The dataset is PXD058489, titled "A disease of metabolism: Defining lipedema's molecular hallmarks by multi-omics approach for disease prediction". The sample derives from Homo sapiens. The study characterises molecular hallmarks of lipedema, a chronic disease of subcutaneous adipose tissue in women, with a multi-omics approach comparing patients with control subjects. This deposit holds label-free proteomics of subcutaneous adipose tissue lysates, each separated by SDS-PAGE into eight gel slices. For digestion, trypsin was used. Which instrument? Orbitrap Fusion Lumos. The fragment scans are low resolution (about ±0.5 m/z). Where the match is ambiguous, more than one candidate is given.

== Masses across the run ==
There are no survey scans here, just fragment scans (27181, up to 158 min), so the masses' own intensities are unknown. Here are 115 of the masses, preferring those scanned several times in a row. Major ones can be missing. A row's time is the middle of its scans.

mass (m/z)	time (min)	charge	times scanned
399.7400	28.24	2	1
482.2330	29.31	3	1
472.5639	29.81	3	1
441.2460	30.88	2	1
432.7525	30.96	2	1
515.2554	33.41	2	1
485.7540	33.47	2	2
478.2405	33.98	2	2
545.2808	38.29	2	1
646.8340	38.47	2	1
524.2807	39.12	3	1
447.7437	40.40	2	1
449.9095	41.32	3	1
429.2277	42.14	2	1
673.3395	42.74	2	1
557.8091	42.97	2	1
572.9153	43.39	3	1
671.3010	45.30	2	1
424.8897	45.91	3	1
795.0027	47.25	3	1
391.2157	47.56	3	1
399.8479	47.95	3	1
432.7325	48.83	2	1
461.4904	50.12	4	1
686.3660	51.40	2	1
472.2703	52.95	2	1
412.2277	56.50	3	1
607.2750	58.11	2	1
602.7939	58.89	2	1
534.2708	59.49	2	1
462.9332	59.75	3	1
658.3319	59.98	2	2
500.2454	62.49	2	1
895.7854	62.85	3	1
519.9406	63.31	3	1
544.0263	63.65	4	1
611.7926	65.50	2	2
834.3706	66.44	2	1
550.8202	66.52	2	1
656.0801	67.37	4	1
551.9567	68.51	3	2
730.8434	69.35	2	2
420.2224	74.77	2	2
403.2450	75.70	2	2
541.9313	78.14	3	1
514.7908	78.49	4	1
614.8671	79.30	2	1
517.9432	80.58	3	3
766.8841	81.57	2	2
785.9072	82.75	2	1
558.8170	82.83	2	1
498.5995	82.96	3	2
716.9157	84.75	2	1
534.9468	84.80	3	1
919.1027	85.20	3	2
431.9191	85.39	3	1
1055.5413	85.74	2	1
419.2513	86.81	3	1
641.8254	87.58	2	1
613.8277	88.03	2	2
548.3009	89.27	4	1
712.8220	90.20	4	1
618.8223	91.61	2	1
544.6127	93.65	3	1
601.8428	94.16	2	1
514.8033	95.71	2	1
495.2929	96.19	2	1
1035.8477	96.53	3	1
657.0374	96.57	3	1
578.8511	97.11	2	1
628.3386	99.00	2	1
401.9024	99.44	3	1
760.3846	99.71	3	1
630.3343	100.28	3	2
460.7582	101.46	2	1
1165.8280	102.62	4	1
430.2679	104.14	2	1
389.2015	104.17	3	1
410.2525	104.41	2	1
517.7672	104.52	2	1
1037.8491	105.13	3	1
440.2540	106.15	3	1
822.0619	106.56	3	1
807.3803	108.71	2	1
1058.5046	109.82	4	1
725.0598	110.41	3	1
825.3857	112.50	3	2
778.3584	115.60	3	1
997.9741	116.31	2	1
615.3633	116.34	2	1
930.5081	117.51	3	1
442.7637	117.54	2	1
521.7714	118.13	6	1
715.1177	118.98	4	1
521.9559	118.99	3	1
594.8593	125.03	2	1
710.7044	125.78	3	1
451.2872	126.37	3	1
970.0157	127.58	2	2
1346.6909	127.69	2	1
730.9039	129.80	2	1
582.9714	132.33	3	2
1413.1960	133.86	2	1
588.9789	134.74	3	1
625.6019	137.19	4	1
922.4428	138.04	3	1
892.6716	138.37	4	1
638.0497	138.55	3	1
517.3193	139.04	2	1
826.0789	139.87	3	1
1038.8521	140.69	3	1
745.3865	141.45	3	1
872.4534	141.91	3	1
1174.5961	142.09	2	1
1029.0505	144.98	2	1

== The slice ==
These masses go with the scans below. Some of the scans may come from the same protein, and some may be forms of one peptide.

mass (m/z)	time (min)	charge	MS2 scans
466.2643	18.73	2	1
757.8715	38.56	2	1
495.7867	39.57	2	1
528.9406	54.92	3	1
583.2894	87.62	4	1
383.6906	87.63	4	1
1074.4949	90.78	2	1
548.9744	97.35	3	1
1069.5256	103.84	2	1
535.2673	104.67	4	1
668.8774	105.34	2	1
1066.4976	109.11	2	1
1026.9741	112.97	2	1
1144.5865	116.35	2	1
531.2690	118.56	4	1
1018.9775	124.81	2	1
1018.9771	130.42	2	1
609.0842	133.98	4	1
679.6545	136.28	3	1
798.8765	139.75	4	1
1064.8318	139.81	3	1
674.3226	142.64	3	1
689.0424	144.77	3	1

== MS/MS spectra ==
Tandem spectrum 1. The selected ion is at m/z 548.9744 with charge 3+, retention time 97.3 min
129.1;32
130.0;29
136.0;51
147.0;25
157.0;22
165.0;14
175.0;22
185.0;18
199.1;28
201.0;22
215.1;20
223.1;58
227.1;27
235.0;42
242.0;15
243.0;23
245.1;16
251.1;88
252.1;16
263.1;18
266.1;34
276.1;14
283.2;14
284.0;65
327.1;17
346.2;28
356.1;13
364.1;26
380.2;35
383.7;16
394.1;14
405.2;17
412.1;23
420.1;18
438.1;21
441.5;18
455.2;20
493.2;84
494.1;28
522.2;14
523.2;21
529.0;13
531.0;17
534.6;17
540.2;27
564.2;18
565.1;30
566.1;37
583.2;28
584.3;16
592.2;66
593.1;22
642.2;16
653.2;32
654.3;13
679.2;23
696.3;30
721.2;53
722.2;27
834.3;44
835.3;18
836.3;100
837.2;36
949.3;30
Peak assignments: y1 = 147.0, y2 = 284.0, y3 = 455.2, y4 = 583.2, y5 = 696.3, y6^2+ = 405.2, b2 = 251.1, b3 = 364.1, b4 = 493.2, b5 = 592.2, b6 = 721.2, b7 = 836.3, b8 = 949.3, y1-H2O = 129.1, y3-NH3 = 438.1, y4-H2O = 565.1, a2 = 223.1, a5 = 564.2, b4 isotope = 494.1, b5 isotope = 593.1, b6 isotope = 722.2, b7 isotope = 837.2
Match: HLLEVEDLLQK[+43.0058]HK
Match confidence: 75%
Source protein: Spectrin beta chain, erythrocytic (SPTB, P11277), if the peptide is right

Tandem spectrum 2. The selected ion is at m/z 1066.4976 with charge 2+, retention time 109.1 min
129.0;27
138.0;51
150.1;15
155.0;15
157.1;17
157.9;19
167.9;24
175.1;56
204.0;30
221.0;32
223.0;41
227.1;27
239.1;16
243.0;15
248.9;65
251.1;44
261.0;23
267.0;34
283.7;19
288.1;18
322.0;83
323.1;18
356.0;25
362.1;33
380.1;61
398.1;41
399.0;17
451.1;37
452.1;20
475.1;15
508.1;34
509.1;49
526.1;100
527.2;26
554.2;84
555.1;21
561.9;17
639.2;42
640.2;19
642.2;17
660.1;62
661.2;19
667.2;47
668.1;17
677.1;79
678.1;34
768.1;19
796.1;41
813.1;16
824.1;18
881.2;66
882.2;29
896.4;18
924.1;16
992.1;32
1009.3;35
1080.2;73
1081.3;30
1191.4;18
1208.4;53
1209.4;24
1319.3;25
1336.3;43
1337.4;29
Peak assignments: y1 = 175.1, y2 = 322.0, y3 = 451.1, y5 = 677.1, y6 = 824.1, y7 = 881.2, y8 = 1009.3, y9 = 1080.2, y10 = 1208.4, y11 = 1336.3, b2 = 157.1, b3 = 288.1, b5 = 554.2, b6 = 667.2, b7 = 796.1, b8 = 924.1, y1-NH3 = 157.9, y10-NH3 = 1191.4, a2 = 129.0, a5 = 526.1, a6 = 639.2, a7 = 768.1, b5 isotope = 555.1, b6 isotope = 668.1, y5 isotope = 678.1, y7 isotope = 882.2, y9 isotope = 1081.3, y10 isotope = 1209.4, y11 isotope = 1337.4
Match: GVMEHLEQQAQGFPEEFR
Match confidence: 99%
Source protein: Spectrin beta chain, erythrocytic (SPTB, P11277)

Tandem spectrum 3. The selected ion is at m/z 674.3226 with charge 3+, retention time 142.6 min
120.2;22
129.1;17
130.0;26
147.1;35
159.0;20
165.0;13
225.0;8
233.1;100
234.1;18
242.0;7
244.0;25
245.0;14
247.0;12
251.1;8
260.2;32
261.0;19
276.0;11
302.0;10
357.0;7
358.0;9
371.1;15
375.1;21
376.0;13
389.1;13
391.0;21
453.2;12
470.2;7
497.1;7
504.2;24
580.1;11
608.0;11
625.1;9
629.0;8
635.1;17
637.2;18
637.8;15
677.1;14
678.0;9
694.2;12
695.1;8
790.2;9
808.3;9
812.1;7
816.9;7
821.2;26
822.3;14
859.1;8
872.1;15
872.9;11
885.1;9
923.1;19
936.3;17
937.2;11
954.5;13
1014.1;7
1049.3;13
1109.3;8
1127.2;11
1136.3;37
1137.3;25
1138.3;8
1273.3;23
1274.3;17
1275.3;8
Peak assignments: y1 = 147.1, y2 = 260.2, y6 = 821.2, y7 = 936.3, y8 = 1049.3, y9 = 1136.3, y10 = 1273.3, y10^2+ = 637.2, y15^2+ = 954.5, b7 = 885.1, y1-NH3 = 130.0, y2-H2O = 242.0, a2 = 233.1, y3-H2O or b3-H2O = 371.1, y3 or b3 = 389.1, y4 or b4 = 504.2, y5 or b5 = 635.1, b11^2+ or y11^2+ = 694.2, W immonium = 159.0, y6 isotope = 822.3, y7 isotope = 937.2, y9 isotope = 1137.3, y10 isotope = 1274.3
Match: LFQDMLHSIDWMDEIK
Match confidence: 99%
Source protein: Spectrin beta chain, erythrocytic (SPTB, P11277)

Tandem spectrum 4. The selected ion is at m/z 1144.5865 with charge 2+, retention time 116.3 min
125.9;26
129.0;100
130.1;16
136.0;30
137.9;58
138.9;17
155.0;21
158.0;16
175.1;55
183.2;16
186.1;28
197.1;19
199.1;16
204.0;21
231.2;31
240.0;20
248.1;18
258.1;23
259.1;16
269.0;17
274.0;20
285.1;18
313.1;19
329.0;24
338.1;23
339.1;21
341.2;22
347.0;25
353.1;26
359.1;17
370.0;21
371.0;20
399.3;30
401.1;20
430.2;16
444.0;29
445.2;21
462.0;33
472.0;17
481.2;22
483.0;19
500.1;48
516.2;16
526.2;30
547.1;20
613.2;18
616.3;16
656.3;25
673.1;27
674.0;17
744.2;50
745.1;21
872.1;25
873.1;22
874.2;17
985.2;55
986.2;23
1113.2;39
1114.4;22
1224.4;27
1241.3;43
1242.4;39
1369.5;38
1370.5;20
Peak assignments: y1 = 175.1, y2 = 338.1, y4 = 526.2, y5 = 673.1, y6 = 744.2, y7 = 872.1, y8 = 985.2, y9 = 1113.2, y10 = 1241.3, y11 = 1369.5, b3 = 347.0, b4 = 462.0, y1-NH3 = 158.0, y10-NH3 = 1224.4, b2-H2O = 258.1, b3-H2O = 329.0, b4-H2O = 444.0, a2 = 248.1, Y immonium = 136.0, y8 isotope = 986.2, y9 isotope = 1114.4, y10 isotope = 1242.4, y11 isotope = 1370.5
Match: KFAN[+0.9840]SLTGVQQQLQAFSTYR
Match confidence: 30%
Source protein: Spectrin beta chain, erythrocytic (SPTB, P11277), if the peptide is right

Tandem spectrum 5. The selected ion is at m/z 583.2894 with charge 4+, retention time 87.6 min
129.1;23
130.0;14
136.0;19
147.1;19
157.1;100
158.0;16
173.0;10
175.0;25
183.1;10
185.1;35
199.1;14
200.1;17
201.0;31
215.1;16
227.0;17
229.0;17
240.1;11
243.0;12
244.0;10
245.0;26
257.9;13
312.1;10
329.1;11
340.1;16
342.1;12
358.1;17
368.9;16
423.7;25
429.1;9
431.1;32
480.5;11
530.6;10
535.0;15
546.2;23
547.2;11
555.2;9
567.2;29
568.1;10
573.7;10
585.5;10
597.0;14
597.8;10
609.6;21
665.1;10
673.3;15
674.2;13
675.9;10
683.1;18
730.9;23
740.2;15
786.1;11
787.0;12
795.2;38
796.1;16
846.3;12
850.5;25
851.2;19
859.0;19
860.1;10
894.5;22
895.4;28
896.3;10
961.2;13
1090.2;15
Peak assignments: y1 = 175.0, y3 = 431.1, y4 = 546.2, y5 = 683.1, y5^2+ = 342.1, y6 = 846.3, y6^2+ = 423.7, y7 = 961.2, y9^2+ = 609.6, y11^2+ = 730.9, y12^2+ = 795.2, b2 = 185.1, b4 = 429.1, a2 = 157.1, Y immonium = 136.0, y4 isotope = 547.2
Match: ALEDLAQELEKEN[+0.9840]YHDQKR
Match confidence: 90%
Source protein: Spectrin beta chain, erythrocytic (SPTB, P11277)

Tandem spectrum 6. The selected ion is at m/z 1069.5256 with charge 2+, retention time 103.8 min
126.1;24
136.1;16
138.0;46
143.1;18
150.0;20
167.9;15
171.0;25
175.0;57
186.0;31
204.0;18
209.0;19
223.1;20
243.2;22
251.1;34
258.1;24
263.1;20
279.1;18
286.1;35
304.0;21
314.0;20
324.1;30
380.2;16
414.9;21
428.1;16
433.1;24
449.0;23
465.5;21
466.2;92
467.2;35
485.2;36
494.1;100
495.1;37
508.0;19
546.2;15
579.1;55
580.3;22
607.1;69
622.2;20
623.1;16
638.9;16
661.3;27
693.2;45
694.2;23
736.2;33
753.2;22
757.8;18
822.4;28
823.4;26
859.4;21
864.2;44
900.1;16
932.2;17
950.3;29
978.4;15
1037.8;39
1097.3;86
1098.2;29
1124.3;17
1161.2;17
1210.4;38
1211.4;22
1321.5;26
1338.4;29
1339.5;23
Peak assignments: y1 = 175.0, y10 = 1161.2, b2 = 171.0, b3 = 286.1, b5 = 494.1, b6 = 607.1, b7 = 736.2, b8 = 864.2, b10 = 1124.3, a2 = 143.1, a3 = 258.1, a5 = 466.2, a6 = 579.1, b5 isotope = 495.1
Match: GLDAHLEQIFQEAHGM[+15.9949]VAR
Match confidence: 99%
Source protein: Spectrin beta chain, erythrocytic (SPTB, P11277)

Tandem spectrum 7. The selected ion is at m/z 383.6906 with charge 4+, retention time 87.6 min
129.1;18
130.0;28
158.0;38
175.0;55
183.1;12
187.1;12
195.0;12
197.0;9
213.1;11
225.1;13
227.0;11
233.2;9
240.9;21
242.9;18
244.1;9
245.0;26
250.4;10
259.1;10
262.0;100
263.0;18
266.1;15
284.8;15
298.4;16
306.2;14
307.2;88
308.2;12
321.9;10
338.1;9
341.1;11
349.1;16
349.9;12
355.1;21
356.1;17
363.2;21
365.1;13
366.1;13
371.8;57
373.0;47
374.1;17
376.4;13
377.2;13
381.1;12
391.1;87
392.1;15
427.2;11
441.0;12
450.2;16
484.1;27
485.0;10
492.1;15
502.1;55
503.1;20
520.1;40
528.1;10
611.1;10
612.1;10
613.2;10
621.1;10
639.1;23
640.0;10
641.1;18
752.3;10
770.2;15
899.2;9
Peak assignments: y1 = 175.0, y2 = 262.0, y3 = 391.1, y4 = 520.1, b2 = 266.1, b3 = 381.1, b4 = 528.1, b7 = 899.2, b7^2+ = 450.2, y1-NH3 = 158.0, y2-NH3 = 245.0, b6-H2O = 752.3, y3 isotope = 392.1
Match: HKDFLEELEESR
Match confidence: 99%
Source protein: Spectrin beta chain, erythrocytic (SPTB, P11277)

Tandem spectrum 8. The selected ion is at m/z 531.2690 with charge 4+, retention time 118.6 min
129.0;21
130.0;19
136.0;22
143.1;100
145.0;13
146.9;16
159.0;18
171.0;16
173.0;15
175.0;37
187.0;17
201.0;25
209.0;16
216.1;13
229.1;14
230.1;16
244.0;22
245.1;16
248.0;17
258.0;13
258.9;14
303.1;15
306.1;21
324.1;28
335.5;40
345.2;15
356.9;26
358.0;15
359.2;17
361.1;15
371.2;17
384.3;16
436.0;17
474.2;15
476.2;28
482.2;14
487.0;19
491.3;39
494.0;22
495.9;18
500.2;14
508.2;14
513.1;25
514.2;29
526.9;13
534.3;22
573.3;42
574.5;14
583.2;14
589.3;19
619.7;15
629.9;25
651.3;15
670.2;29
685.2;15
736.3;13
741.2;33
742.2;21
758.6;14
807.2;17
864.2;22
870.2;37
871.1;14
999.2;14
Relative to scan 6, this peptide measures about 15.99 Da lighter. Shared peaks include that scan's b2, b5, b7, b8 and y1.
Peak assignments: y1 = 175.0, y3 = 345.2, y4 = 476.2, y6 = 670.2, y6^2+ = 335.5, y7 = 741.2, y7^2+ = 371.2, y8 = 870.2, y10^2+ = 573.3, y11^2+ = 629.9, y13^2+ = 758.6, b2 = 171.0, b4 = 356.9, b5 = 494.0, b7 = 736.3, b8 = 864.2, a2 = 143.1, a3 = 258.0, precursor-H2O^4+ = 526.9, y7 isotope = 742.2, y8 isotope = 871.1
Match: GLDAHLEQIFQEAHGMVAR
Match confidence: 99%
Source protein: Spectrin beta chain, erythrocytic (SPTB, P11277)

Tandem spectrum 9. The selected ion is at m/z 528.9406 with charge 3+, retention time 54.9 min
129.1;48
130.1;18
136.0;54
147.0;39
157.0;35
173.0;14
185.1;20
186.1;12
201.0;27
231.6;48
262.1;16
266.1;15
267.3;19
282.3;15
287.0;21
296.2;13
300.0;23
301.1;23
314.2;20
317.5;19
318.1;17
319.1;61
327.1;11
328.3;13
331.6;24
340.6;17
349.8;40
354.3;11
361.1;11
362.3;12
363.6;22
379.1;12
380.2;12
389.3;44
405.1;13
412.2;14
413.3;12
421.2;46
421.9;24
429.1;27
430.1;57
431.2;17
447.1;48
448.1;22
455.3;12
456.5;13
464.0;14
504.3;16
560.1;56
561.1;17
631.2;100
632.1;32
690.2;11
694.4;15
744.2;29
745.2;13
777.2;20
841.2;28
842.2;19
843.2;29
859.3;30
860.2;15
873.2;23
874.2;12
Peak assignments: y1 = 147.0, y2 = 262.1, y3 = 319.1, y4 = 447.1, y5 = 560.1, y6 = 631.2, y7 = 744.2, y8 = 859.3, y8^2+ = 430.1, b3 = 379.1, b7 = 841.2, b7^2+ = 421.2, y3-H2O = 301.1, y4-H2O = 429.1, b3-H2O = 361.1, b7-H2O^2+ = 412.2, b9-H2O^2+ = 504.3, b6^2+ or y7-H2O^2+ = 363.6, y5 isotope = 561.1, y6 isotope = 632.1, y7 isotope = 745.2, b7 isotope = 842.2, y8 isotope = 860.2
Match: HKLM[+15.9949]EADIAIQGDK
Match confidence: 99%
Source protein: Spectrin beta chain, erythrocytic (SPTB, P11277)

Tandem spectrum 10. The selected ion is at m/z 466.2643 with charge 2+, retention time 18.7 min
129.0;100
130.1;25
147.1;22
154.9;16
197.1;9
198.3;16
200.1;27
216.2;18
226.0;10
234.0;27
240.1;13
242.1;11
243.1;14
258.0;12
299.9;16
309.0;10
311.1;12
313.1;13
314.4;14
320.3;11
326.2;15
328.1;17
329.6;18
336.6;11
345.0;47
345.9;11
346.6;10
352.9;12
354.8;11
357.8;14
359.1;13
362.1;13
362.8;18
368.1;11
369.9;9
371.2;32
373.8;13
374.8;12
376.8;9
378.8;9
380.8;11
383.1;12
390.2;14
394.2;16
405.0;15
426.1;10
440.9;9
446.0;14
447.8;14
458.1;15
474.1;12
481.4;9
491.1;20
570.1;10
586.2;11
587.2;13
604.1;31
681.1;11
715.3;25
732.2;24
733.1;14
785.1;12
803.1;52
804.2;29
Peak assignments: y1 = 147.1, y2 = 234.0, y3 = 362.1, y4 = 491.1, y5 = 604.1, y6 = 732.2, y7 = 803.1, b2 = 200.1, b3 = 328.1, b5 = 570.1, y1-H2O = 129.0, y3-NH3 = 345.0, b3-NH3 = 311.1, y6 isotope = 733.1, y7 isotope = 804.2
Match: KAQLEQSK
Match confidence: 99%
Source protein: Spectrin beta chain, erythrocytic (SPTB, P11277)

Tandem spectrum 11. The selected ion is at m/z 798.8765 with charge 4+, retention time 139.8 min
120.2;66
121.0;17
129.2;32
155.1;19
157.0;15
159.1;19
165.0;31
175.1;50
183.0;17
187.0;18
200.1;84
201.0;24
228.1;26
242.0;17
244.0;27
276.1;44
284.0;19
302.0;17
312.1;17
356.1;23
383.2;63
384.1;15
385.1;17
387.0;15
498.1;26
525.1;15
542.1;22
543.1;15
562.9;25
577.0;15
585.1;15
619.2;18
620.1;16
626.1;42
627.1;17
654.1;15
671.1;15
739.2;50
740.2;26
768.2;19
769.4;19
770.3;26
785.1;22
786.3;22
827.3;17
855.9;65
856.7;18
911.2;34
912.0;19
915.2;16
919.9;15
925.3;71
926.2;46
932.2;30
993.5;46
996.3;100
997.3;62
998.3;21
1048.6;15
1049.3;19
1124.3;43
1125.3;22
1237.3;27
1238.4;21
Peak assignments: y1 = 175.1, y2 = 312.1, y3 = 383.2, y4 = 498.1, y5 = 626.1, y6 = 739.2, y7 = 925.3, y8 = 996.3, y9 = 1124.3, y9^2+ = 562.9, y10^2+ = 619.2, y14^2+ = 827.3, y15^2+ = 855.9, y16^2+ = 919.9, y17^2+ = 993.5, b2 = 228.1, b3 = 356.1, b5 = 542.1, b6 = 671.1, b7 = 785.1, b8 = 932.2, b5-NH3 = 525.1, b6-NH3 = 654.1, b7-NH3 = 768.2, b8-NH3 = 915.2, a2 = 200.1, b13^2+ or y13^2+ = 770.3, F immonium = 120.2, W immonium = 159.1, y3 isotope = 384.1, y5 isotope = 627.1, y6 isotope = 740.2, y7 isotope = 926.2, y8 isotope = 997.3, y9 isotope = 1125.3
Match: NLQDAENFFQFQGDADDLKAWLQDAHR
Match confidence: 99%
Source protein: Spectrin beta chain, erythrocytic (SPTB, P11277)

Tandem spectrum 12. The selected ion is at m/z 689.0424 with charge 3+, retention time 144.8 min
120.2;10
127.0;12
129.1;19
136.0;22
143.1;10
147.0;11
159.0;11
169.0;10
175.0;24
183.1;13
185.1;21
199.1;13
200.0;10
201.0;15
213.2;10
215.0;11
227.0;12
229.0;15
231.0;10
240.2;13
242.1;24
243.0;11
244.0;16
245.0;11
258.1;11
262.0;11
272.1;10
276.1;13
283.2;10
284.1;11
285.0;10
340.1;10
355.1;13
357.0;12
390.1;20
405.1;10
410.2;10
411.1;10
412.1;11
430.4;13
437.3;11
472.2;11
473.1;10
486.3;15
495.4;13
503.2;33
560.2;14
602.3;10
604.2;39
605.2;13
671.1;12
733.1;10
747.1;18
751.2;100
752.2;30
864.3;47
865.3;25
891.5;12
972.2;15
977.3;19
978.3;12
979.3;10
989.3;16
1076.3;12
Peak assignments: y1 = 175.0, y2 = 262.0, y3 = 390.1, y4 = 503.2, y5 = 604.2, y6 = 751.2, y7 = 864.3, b2 = 276.1, b3 = 405.1, b6 = 747.1, b8 = 989.3, b8^2+ = 495.4, y2-H2O = 244.0, y5 isotope = 605.2, y6 isotope = 752.2, y7 isotope = 865.3
Match: FQEK[+43.0058]GNLEVLLFTIQSR
Match confidence: 90%
Source protein: Spectrin beta chain, erythrocytic (SPTB, P11277)

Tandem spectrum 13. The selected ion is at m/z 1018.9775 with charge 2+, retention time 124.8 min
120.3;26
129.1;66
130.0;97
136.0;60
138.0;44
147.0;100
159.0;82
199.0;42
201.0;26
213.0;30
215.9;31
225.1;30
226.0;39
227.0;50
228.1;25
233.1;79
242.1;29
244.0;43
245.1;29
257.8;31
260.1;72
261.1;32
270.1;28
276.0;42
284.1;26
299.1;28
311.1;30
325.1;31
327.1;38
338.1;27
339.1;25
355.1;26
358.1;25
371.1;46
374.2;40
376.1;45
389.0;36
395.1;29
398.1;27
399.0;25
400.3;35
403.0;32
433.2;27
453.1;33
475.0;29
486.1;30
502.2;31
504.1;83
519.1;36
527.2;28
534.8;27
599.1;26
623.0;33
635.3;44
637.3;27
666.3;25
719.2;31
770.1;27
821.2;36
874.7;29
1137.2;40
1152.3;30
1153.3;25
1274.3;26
Relative to scan 3, the neutral mass is about 15.99 Da heavier. The peaks in common include scan 3's y1, y2, y6 and y10^2+.
Peak assignments: y1 = 147.0, y2 = 260.1, y5 = 635.3, y6 = 821.2, y10^2+ = 637.3, y2-H2O = 242.1, b3-H2O = 371.1, a2 = 233.1, b3 or y3 = 389.0, b4-H2O or y4-H2O = 486.1, y4 or b4 = 504.1, W immonium = 159.0
Match: LFQDM[+15.9949]LHSIDWMDEIK
Match confidence: 98%
Source protein: Spectrin beta chain, erythrocytic (SPTB, P11277)

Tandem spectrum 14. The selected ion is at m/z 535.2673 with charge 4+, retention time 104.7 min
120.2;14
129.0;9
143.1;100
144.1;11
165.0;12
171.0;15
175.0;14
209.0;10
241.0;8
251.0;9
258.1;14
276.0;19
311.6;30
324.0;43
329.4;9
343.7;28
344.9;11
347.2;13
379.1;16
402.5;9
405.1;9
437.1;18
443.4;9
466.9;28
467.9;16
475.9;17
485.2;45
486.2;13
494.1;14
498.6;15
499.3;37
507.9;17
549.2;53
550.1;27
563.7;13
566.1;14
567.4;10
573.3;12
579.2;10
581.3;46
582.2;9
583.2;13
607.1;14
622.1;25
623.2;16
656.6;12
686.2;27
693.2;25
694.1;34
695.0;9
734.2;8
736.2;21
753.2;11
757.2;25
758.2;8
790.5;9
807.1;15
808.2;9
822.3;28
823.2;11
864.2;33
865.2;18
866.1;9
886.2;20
Same neutral mass as scan 6, at another charge. Recurring here: that scan's b2, b5, b6, b7, b8 and y1.
Peak assignments: y1 = 175.0, y5 = 549.2, y6 = 686.2, y6^2+ = 343.7, y7 = 757.2, y8 = 886.2, y9^2+ = 507.9, y10^2+ = 581.3, b2 = 171.0, b5 = 494.1, b6 = 607.1, b7 = 736.2, b8 = 864.2, a2 = 143.1, a6 = 579.2, y7 isotope = 758.2, b8 isotope = 865.2
Match: GLDAHLEQIFQEAHGM[+15.9949]VAR
Match confidence: 99%
Source protein: Spectrin beta chain, erythrocytic (SPTB, P11277)

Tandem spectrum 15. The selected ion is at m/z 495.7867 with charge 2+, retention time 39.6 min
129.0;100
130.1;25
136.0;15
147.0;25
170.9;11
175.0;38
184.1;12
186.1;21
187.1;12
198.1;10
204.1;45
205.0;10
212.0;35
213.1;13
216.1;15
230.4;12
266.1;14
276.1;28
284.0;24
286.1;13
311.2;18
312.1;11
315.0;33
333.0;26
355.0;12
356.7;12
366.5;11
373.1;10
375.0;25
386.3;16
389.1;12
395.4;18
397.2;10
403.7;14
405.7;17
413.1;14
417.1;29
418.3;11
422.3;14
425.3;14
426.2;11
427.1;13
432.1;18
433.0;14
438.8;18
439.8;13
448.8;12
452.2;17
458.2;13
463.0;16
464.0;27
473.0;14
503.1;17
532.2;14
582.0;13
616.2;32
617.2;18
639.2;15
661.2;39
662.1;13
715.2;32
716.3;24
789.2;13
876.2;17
Peak assignments: y1 = 147.0, y2 = 204.1, y3 = 333.0, y4 = 432.1, y5 = 503.1, y6 = 616.2, y7 = 715.2, y8^2+ = 422.3, b2 = 276.1, b3 = 375.0, y1-H2O = 129.0, y3-H2O = 315.0
Match: M[+15.9949]KVLAVEGK
Match confidence: 99%
Source protein: Spectrin beta chain, erythrocytic (SPTB, P11277)

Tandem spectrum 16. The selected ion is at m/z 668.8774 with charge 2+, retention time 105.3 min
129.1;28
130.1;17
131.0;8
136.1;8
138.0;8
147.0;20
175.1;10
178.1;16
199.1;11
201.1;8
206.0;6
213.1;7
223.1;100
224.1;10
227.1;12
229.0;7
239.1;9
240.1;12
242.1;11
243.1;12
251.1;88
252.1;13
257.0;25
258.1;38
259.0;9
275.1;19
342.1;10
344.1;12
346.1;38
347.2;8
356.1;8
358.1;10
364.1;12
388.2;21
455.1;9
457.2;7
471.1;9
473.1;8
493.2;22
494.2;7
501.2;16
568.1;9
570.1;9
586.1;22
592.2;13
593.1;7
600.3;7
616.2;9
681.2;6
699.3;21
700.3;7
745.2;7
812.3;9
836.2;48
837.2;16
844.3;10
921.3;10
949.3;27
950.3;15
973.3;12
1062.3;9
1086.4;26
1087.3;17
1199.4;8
Peak assignments: y1 = 147.0, y2 = 275.1, y3 = 388.2, y4 = 501.2, y5 = 616.2, y6 = 745.2, y7 = 844.3, y10^2+ = 600.3, b2 = 251.1, b3 = 364.1, b4 = 493.2, b5 = 592.2, b7 = 836.2, b8 = 949.3, b9 = 1062.3, y2-H2O = 257.0, y2-NH3 = 258.1, b3-H2O = 346.1, a2 = 223.1, b4 isotope = 494.2, b7 isotope = 837.2, b8 isotope = 950.3
Match: HLLEVEDLLQK
Match confidence: 99%
Source protein: Spectrin beta chain, erythrocytic (SPTB, P11277)

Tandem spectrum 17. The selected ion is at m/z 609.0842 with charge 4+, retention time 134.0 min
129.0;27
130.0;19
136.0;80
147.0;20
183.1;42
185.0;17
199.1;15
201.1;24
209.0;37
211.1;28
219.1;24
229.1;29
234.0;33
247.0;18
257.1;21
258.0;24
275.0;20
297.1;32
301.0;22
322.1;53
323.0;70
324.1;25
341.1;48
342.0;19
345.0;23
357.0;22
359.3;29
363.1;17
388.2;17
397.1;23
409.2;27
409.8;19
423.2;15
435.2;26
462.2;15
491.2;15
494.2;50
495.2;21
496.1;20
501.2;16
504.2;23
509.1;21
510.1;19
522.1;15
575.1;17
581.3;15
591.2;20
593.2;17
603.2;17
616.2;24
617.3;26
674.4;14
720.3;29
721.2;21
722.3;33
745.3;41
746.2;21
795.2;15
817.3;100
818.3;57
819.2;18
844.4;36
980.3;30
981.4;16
Relative to scan 16, this peptide measures about 1096.57 Da heavier. The peaks in common include scan 16's y1, y2, y3, y4, y5, y6 and y7.
Peak assignments: y1 = 147.0, y2 = 275.0, y3 = 388.2, y4 = 501.2, y5 = 616.2, y6 = 745.3, y7 = 844.4, b2 = 209.0, b3 = 322.1, b4 = 435.2, b5 = 522.1, b6 = 593.2, b6^2+ = 297.1, b7 = 722.3, b12^2+ = 674.4, y1-H2O = 129.0, y2-H2O = 257.1, y2-NH3 = 258.0, b5-H2O = 504.2, y6 isotope = 746.2
Match: AHLLSAEFGK[+43.0058]HLLEVEDLLQK
Match confidence: 85%
Source protein: Spectrin beta chain, erythrocytic (SPTB, P11277)

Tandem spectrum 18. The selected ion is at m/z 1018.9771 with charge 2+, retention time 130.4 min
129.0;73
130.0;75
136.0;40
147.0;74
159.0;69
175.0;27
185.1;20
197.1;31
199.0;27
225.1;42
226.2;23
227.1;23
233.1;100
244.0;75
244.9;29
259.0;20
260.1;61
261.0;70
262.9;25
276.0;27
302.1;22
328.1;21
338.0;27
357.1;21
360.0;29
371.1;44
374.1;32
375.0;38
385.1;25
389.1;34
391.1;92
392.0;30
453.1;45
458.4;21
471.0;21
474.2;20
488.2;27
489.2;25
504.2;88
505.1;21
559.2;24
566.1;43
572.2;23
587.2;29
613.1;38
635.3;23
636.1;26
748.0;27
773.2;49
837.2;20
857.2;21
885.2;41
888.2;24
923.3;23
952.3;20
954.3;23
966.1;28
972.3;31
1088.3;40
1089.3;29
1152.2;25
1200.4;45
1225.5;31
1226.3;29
Compared with scan 3, the neutral mass is about 15.99 Da heavier. Recurring here: scan 3's b7, y1 and y2. Moved by the same mass: that scan's y6 to 837.2, y7 to 952.3.
Peak assignments: y1 = 147.0, y2 = 260.1, y4 = 504.2, y6 = 837.2, y7 = 952.3, b2 = 261.0, b5 = 635.3, b7 = 885.2, b8 = 972.3, b10 = 1200.4, y1-H2O = 129.0, b3-H2O = 371.1, b8-H2O = 954.3, a2 = 233.1, y3 or b3 = 389.1, W immonium = 159.0, y4 isotope = 505.1
Match: LFQDMLHSIDWM[+15.9949]DEIK
Match confidence: 99%
Source protein: Spectrin beta chain, erythrocytic (SPTB, P11277)

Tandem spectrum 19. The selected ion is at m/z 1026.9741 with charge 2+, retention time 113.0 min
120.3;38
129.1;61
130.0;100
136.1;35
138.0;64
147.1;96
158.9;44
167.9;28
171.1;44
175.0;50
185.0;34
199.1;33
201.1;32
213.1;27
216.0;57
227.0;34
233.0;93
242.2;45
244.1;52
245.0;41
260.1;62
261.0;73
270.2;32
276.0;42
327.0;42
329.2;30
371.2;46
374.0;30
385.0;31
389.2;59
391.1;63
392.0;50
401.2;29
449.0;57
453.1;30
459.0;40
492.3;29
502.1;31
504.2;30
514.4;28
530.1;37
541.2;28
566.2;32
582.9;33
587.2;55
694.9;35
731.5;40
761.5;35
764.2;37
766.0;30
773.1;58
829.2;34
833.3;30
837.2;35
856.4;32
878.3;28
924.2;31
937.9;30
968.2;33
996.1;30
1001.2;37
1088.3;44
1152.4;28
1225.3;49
Compared with scan 13, the neutral mass is about 15.99 Da heavier. Recurring here: that scan's y1 and y2. Moved by the same mass: that scan's y6 to 837.2.
Peak assignments: y1 = 147.1, y2 = 260.1, y6 = 837.2, y9 = 1152.4, b2 = 261.0, b6 = 764.2, y1-H2O = 129.1, y2-H2O = 242.2, y3 or b3 = 389.2, b4 or y4 = 504.2, y13^2+ or b13^2+ = 833.3, W immonium = 158.9
Match: LFQDM[+15.9949]LHSIDWM[+15.9949]DEIK
Match confidence: 99%
Source protein: Spectrin beta chain, erythrocytic (SPTB, P11277)

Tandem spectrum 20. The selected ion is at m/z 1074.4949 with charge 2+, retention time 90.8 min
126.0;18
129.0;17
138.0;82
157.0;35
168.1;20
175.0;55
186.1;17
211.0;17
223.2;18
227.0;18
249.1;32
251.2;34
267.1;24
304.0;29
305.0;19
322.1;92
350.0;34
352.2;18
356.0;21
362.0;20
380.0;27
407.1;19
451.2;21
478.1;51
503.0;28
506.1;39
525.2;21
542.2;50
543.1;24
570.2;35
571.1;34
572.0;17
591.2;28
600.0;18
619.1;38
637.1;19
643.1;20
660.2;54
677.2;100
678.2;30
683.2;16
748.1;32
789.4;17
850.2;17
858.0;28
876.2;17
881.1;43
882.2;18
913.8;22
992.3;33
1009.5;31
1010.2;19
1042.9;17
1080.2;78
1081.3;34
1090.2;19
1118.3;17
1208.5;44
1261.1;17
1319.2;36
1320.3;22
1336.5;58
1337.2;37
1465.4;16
Compared with scan 2, this peptide measures about 15.99 Da heavier. The peaks in common include scan 2's y2, y3, y5, y7, y8, y9, y10 and y11. Shifted by that mass: that scan's b3 to 304.0, b5 to 570.2, b6 to 683.2.
Peak assignments: y1 = 175.0, y2 = 322.1, y3 = 451.2, y5 = 677.2, y7 = 881.1, y8 = 1009.5, y9 = 1080.2, y10 = 1208.5, y11 = 1336.5, b2 = 157.0, b3 = 304.0, b5 = 570.2, b6 = 683.2, a2 = 129.0, b16^2+ or y15-H2O^2+ = 913.8, y5 isotope = 678.2, y7 isotope = 882.2, y9 isotope = 1081.3
Match: GVM[+15.9949]EHLEQQAQGFPEEFR
Match confidence: 99%
Source protein: Spectrin beta chain, erythrocytic (SPTB, P11277)

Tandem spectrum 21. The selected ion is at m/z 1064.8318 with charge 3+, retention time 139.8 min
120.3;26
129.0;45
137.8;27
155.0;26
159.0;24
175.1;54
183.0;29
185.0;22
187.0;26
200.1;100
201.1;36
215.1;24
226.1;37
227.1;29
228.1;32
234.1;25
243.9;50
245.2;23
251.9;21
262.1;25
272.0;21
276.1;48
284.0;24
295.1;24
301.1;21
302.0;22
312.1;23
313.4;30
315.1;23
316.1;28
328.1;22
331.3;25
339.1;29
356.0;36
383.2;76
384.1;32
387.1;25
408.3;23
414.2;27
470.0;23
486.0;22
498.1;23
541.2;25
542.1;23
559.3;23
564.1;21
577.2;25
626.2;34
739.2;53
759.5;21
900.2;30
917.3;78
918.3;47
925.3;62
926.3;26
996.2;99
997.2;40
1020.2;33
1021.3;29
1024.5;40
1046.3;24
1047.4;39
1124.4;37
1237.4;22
The same neutral mass as scan 11, at another charge and at about the same time. Shared peaks include scan 11's y2, y3, y4, y5, y6, y7, y8 and y9.
Peak assignments: y1 = 175.1, y2 = 312.1, y3 = 383.2, y4 = 498.1, y5 = 626.2, y6 = 739.2, y7 = 925.3, y8 = 996.2, y9 = 1124.4, y10 = 1237.4, b2 = 228.1, b3 = 356.0, b3-NH3 = 339.1, a2 = 200.1, a3 = 328.1, W immonium = 159.0, y7 isotope = 926.3, y8 isotope = 997.2
Match: NLQDAENFFQFQGDADDLKAWLQDAHR
Match confidence: 99%
Source protein: Spectrin beta chain, erythrocytic (SPTB, P11277)

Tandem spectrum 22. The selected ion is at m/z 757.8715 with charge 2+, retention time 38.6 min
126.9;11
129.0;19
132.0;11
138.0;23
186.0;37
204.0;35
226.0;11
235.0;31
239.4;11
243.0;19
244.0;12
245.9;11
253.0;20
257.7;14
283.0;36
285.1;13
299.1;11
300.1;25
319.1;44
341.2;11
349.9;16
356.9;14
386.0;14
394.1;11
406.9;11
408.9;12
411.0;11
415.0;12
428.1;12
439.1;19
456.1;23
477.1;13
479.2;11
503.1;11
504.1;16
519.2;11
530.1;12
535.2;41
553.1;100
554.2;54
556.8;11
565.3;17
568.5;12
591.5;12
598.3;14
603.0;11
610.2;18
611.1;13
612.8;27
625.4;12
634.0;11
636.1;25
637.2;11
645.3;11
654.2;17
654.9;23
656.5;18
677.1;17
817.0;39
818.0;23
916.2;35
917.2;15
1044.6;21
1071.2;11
Peak assignments: y2 = 204.0, y3 = 319.1, y4 = 456.1, y5 = 553.1, y6 = 654.2, y8 = 916.2, b2 = 186.0, b3 = 300.1, b4 = 428.1, y1-H2O = 129.0, b3-NH3 = 283.0, y5-H2O or y9-H2O^2+ = 535.2, y8 isotope = 917.2
Match: ANNQK[+43.0058]VYTPHDGK
Match confidence: 90%
Source protein: Spectrin beta chain, erythrocytic (SPTB, P11277)

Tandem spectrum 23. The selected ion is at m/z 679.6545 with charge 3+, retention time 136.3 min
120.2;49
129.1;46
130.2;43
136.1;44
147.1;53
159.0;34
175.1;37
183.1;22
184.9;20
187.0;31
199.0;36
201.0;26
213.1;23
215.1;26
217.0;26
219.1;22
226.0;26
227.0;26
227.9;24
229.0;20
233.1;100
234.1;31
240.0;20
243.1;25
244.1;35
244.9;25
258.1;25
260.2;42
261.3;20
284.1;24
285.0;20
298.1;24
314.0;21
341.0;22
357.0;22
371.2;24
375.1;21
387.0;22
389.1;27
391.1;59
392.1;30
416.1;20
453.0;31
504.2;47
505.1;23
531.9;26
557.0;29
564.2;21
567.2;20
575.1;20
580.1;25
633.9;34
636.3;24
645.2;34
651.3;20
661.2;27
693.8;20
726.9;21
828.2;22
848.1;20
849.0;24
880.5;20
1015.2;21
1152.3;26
Against scan 19, this peptide measures about 15.99 Da lighter. Recurring here: that scan's y1, y2 and y9.
Peak assignments: y1 = 147.1, y2 = 260.2, y5 = 651.3, y9 = 1152.3, y10^2+ = 645.2, b11^2+ = 693.8, y1-H2O = 129.1, a2 = 233.1, b2-H2O or y2-NH3 = 243.1, y3-H2O or b3-H2O = 371.2, y3 or b3 = 389.1, y4 or b4 = 504.2, F immonium = 120.2, W immonium = 159.0
Match: LFQDMLHSIDWM[+15.9949]DEIK
Match confidence: 95%
Source protein: Spectrin beta chain, erythrocytic (SPTB, P11277)

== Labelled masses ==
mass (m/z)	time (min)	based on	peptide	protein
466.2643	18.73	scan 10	KAQLEQSK	SPTB
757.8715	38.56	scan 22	ANNQK[+43.0058]VYTPHDGK	SPTB
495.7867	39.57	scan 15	M[+15.9949]KVLAVEGK	SPTB
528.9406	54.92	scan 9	HKLM[+15.9949]EADIAIQGDK	SPTB
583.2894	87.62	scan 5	ALEDLAQELEKEN[+0.9840]YHDQKR	SPTB
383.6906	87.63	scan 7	HKDFLEELEESR	SPTB
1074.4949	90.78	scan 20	GVM[+15.9949]EHLEQQAQGFPEEFR	SPTB
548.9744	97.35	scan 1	HLLEVEDLLQK[+43.0058]HK (uncertain)	SPTB, if the peptide is right
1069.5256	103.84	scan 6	GLDAHLEQIFQEAHGM[+15.9949]VAR	SPTB
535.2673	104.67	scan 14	GLDAHLEQIFQEAHGM[+15.9949]VAR	SPTB
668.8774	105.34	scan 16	HLLEVEDLLQK	SPTB
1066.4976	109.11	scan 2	GVMEHLEQQAQGFPEEFR	SPTB
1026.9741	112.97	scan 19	LFQDM[+15.9949]LHSIDWM[+15.9949]DEIK	SPTB
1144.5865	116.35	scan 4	KFAN[+0.9840]SLTGVQQQLQAFSTYR (only a guess)	SPTB, if the peptide is right
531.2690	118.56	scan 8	GLDAHLEQIFQEAHGMVAR	SPTB
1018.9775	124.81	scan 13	LFQDM[+15.9949]LHSIDWMDEIK	SPTB
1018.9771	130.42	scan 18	LFQDMLHSIDWM[+15.9949]DEIK	SPTB
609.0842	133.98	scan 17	AHLLSAEFGK[+43.0058]HLLEVEDLLQK	SPTB
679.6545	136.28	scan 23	LFQDMLHSIDWM[+15.9949]DEIK	SPTB
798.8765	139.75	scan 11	NLQDAENFFQFQGDADDLKAWLQDAHR	SPTB
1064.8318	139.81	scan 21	NLQDAENFFQFQGDADDLKAWLQDAHR	SPTB
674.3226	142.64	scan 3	LFQDMLHSIDWMDEIK	SPTB
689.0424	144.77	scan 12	FQEK[+43.0058]GNLEVLLFTIQSR	SPTB

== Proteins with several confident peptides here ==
- Scans 2, 3, 5, 6, 7, 8, 9, 10, 11, 12, 13, 14, 15, 16, 17, 18, 19, 20, 21, 22 and 23: 13 peptides of Spectrin beta chain, erythrocytic (SPTB, P11277). These scans cover residues 280-288, 356-372, 375-387, 480-498, 533-583, 630-637, 688-706, 738-764 and 785-814 of its 2137 residues. Scans 1 and 4 may belong here too.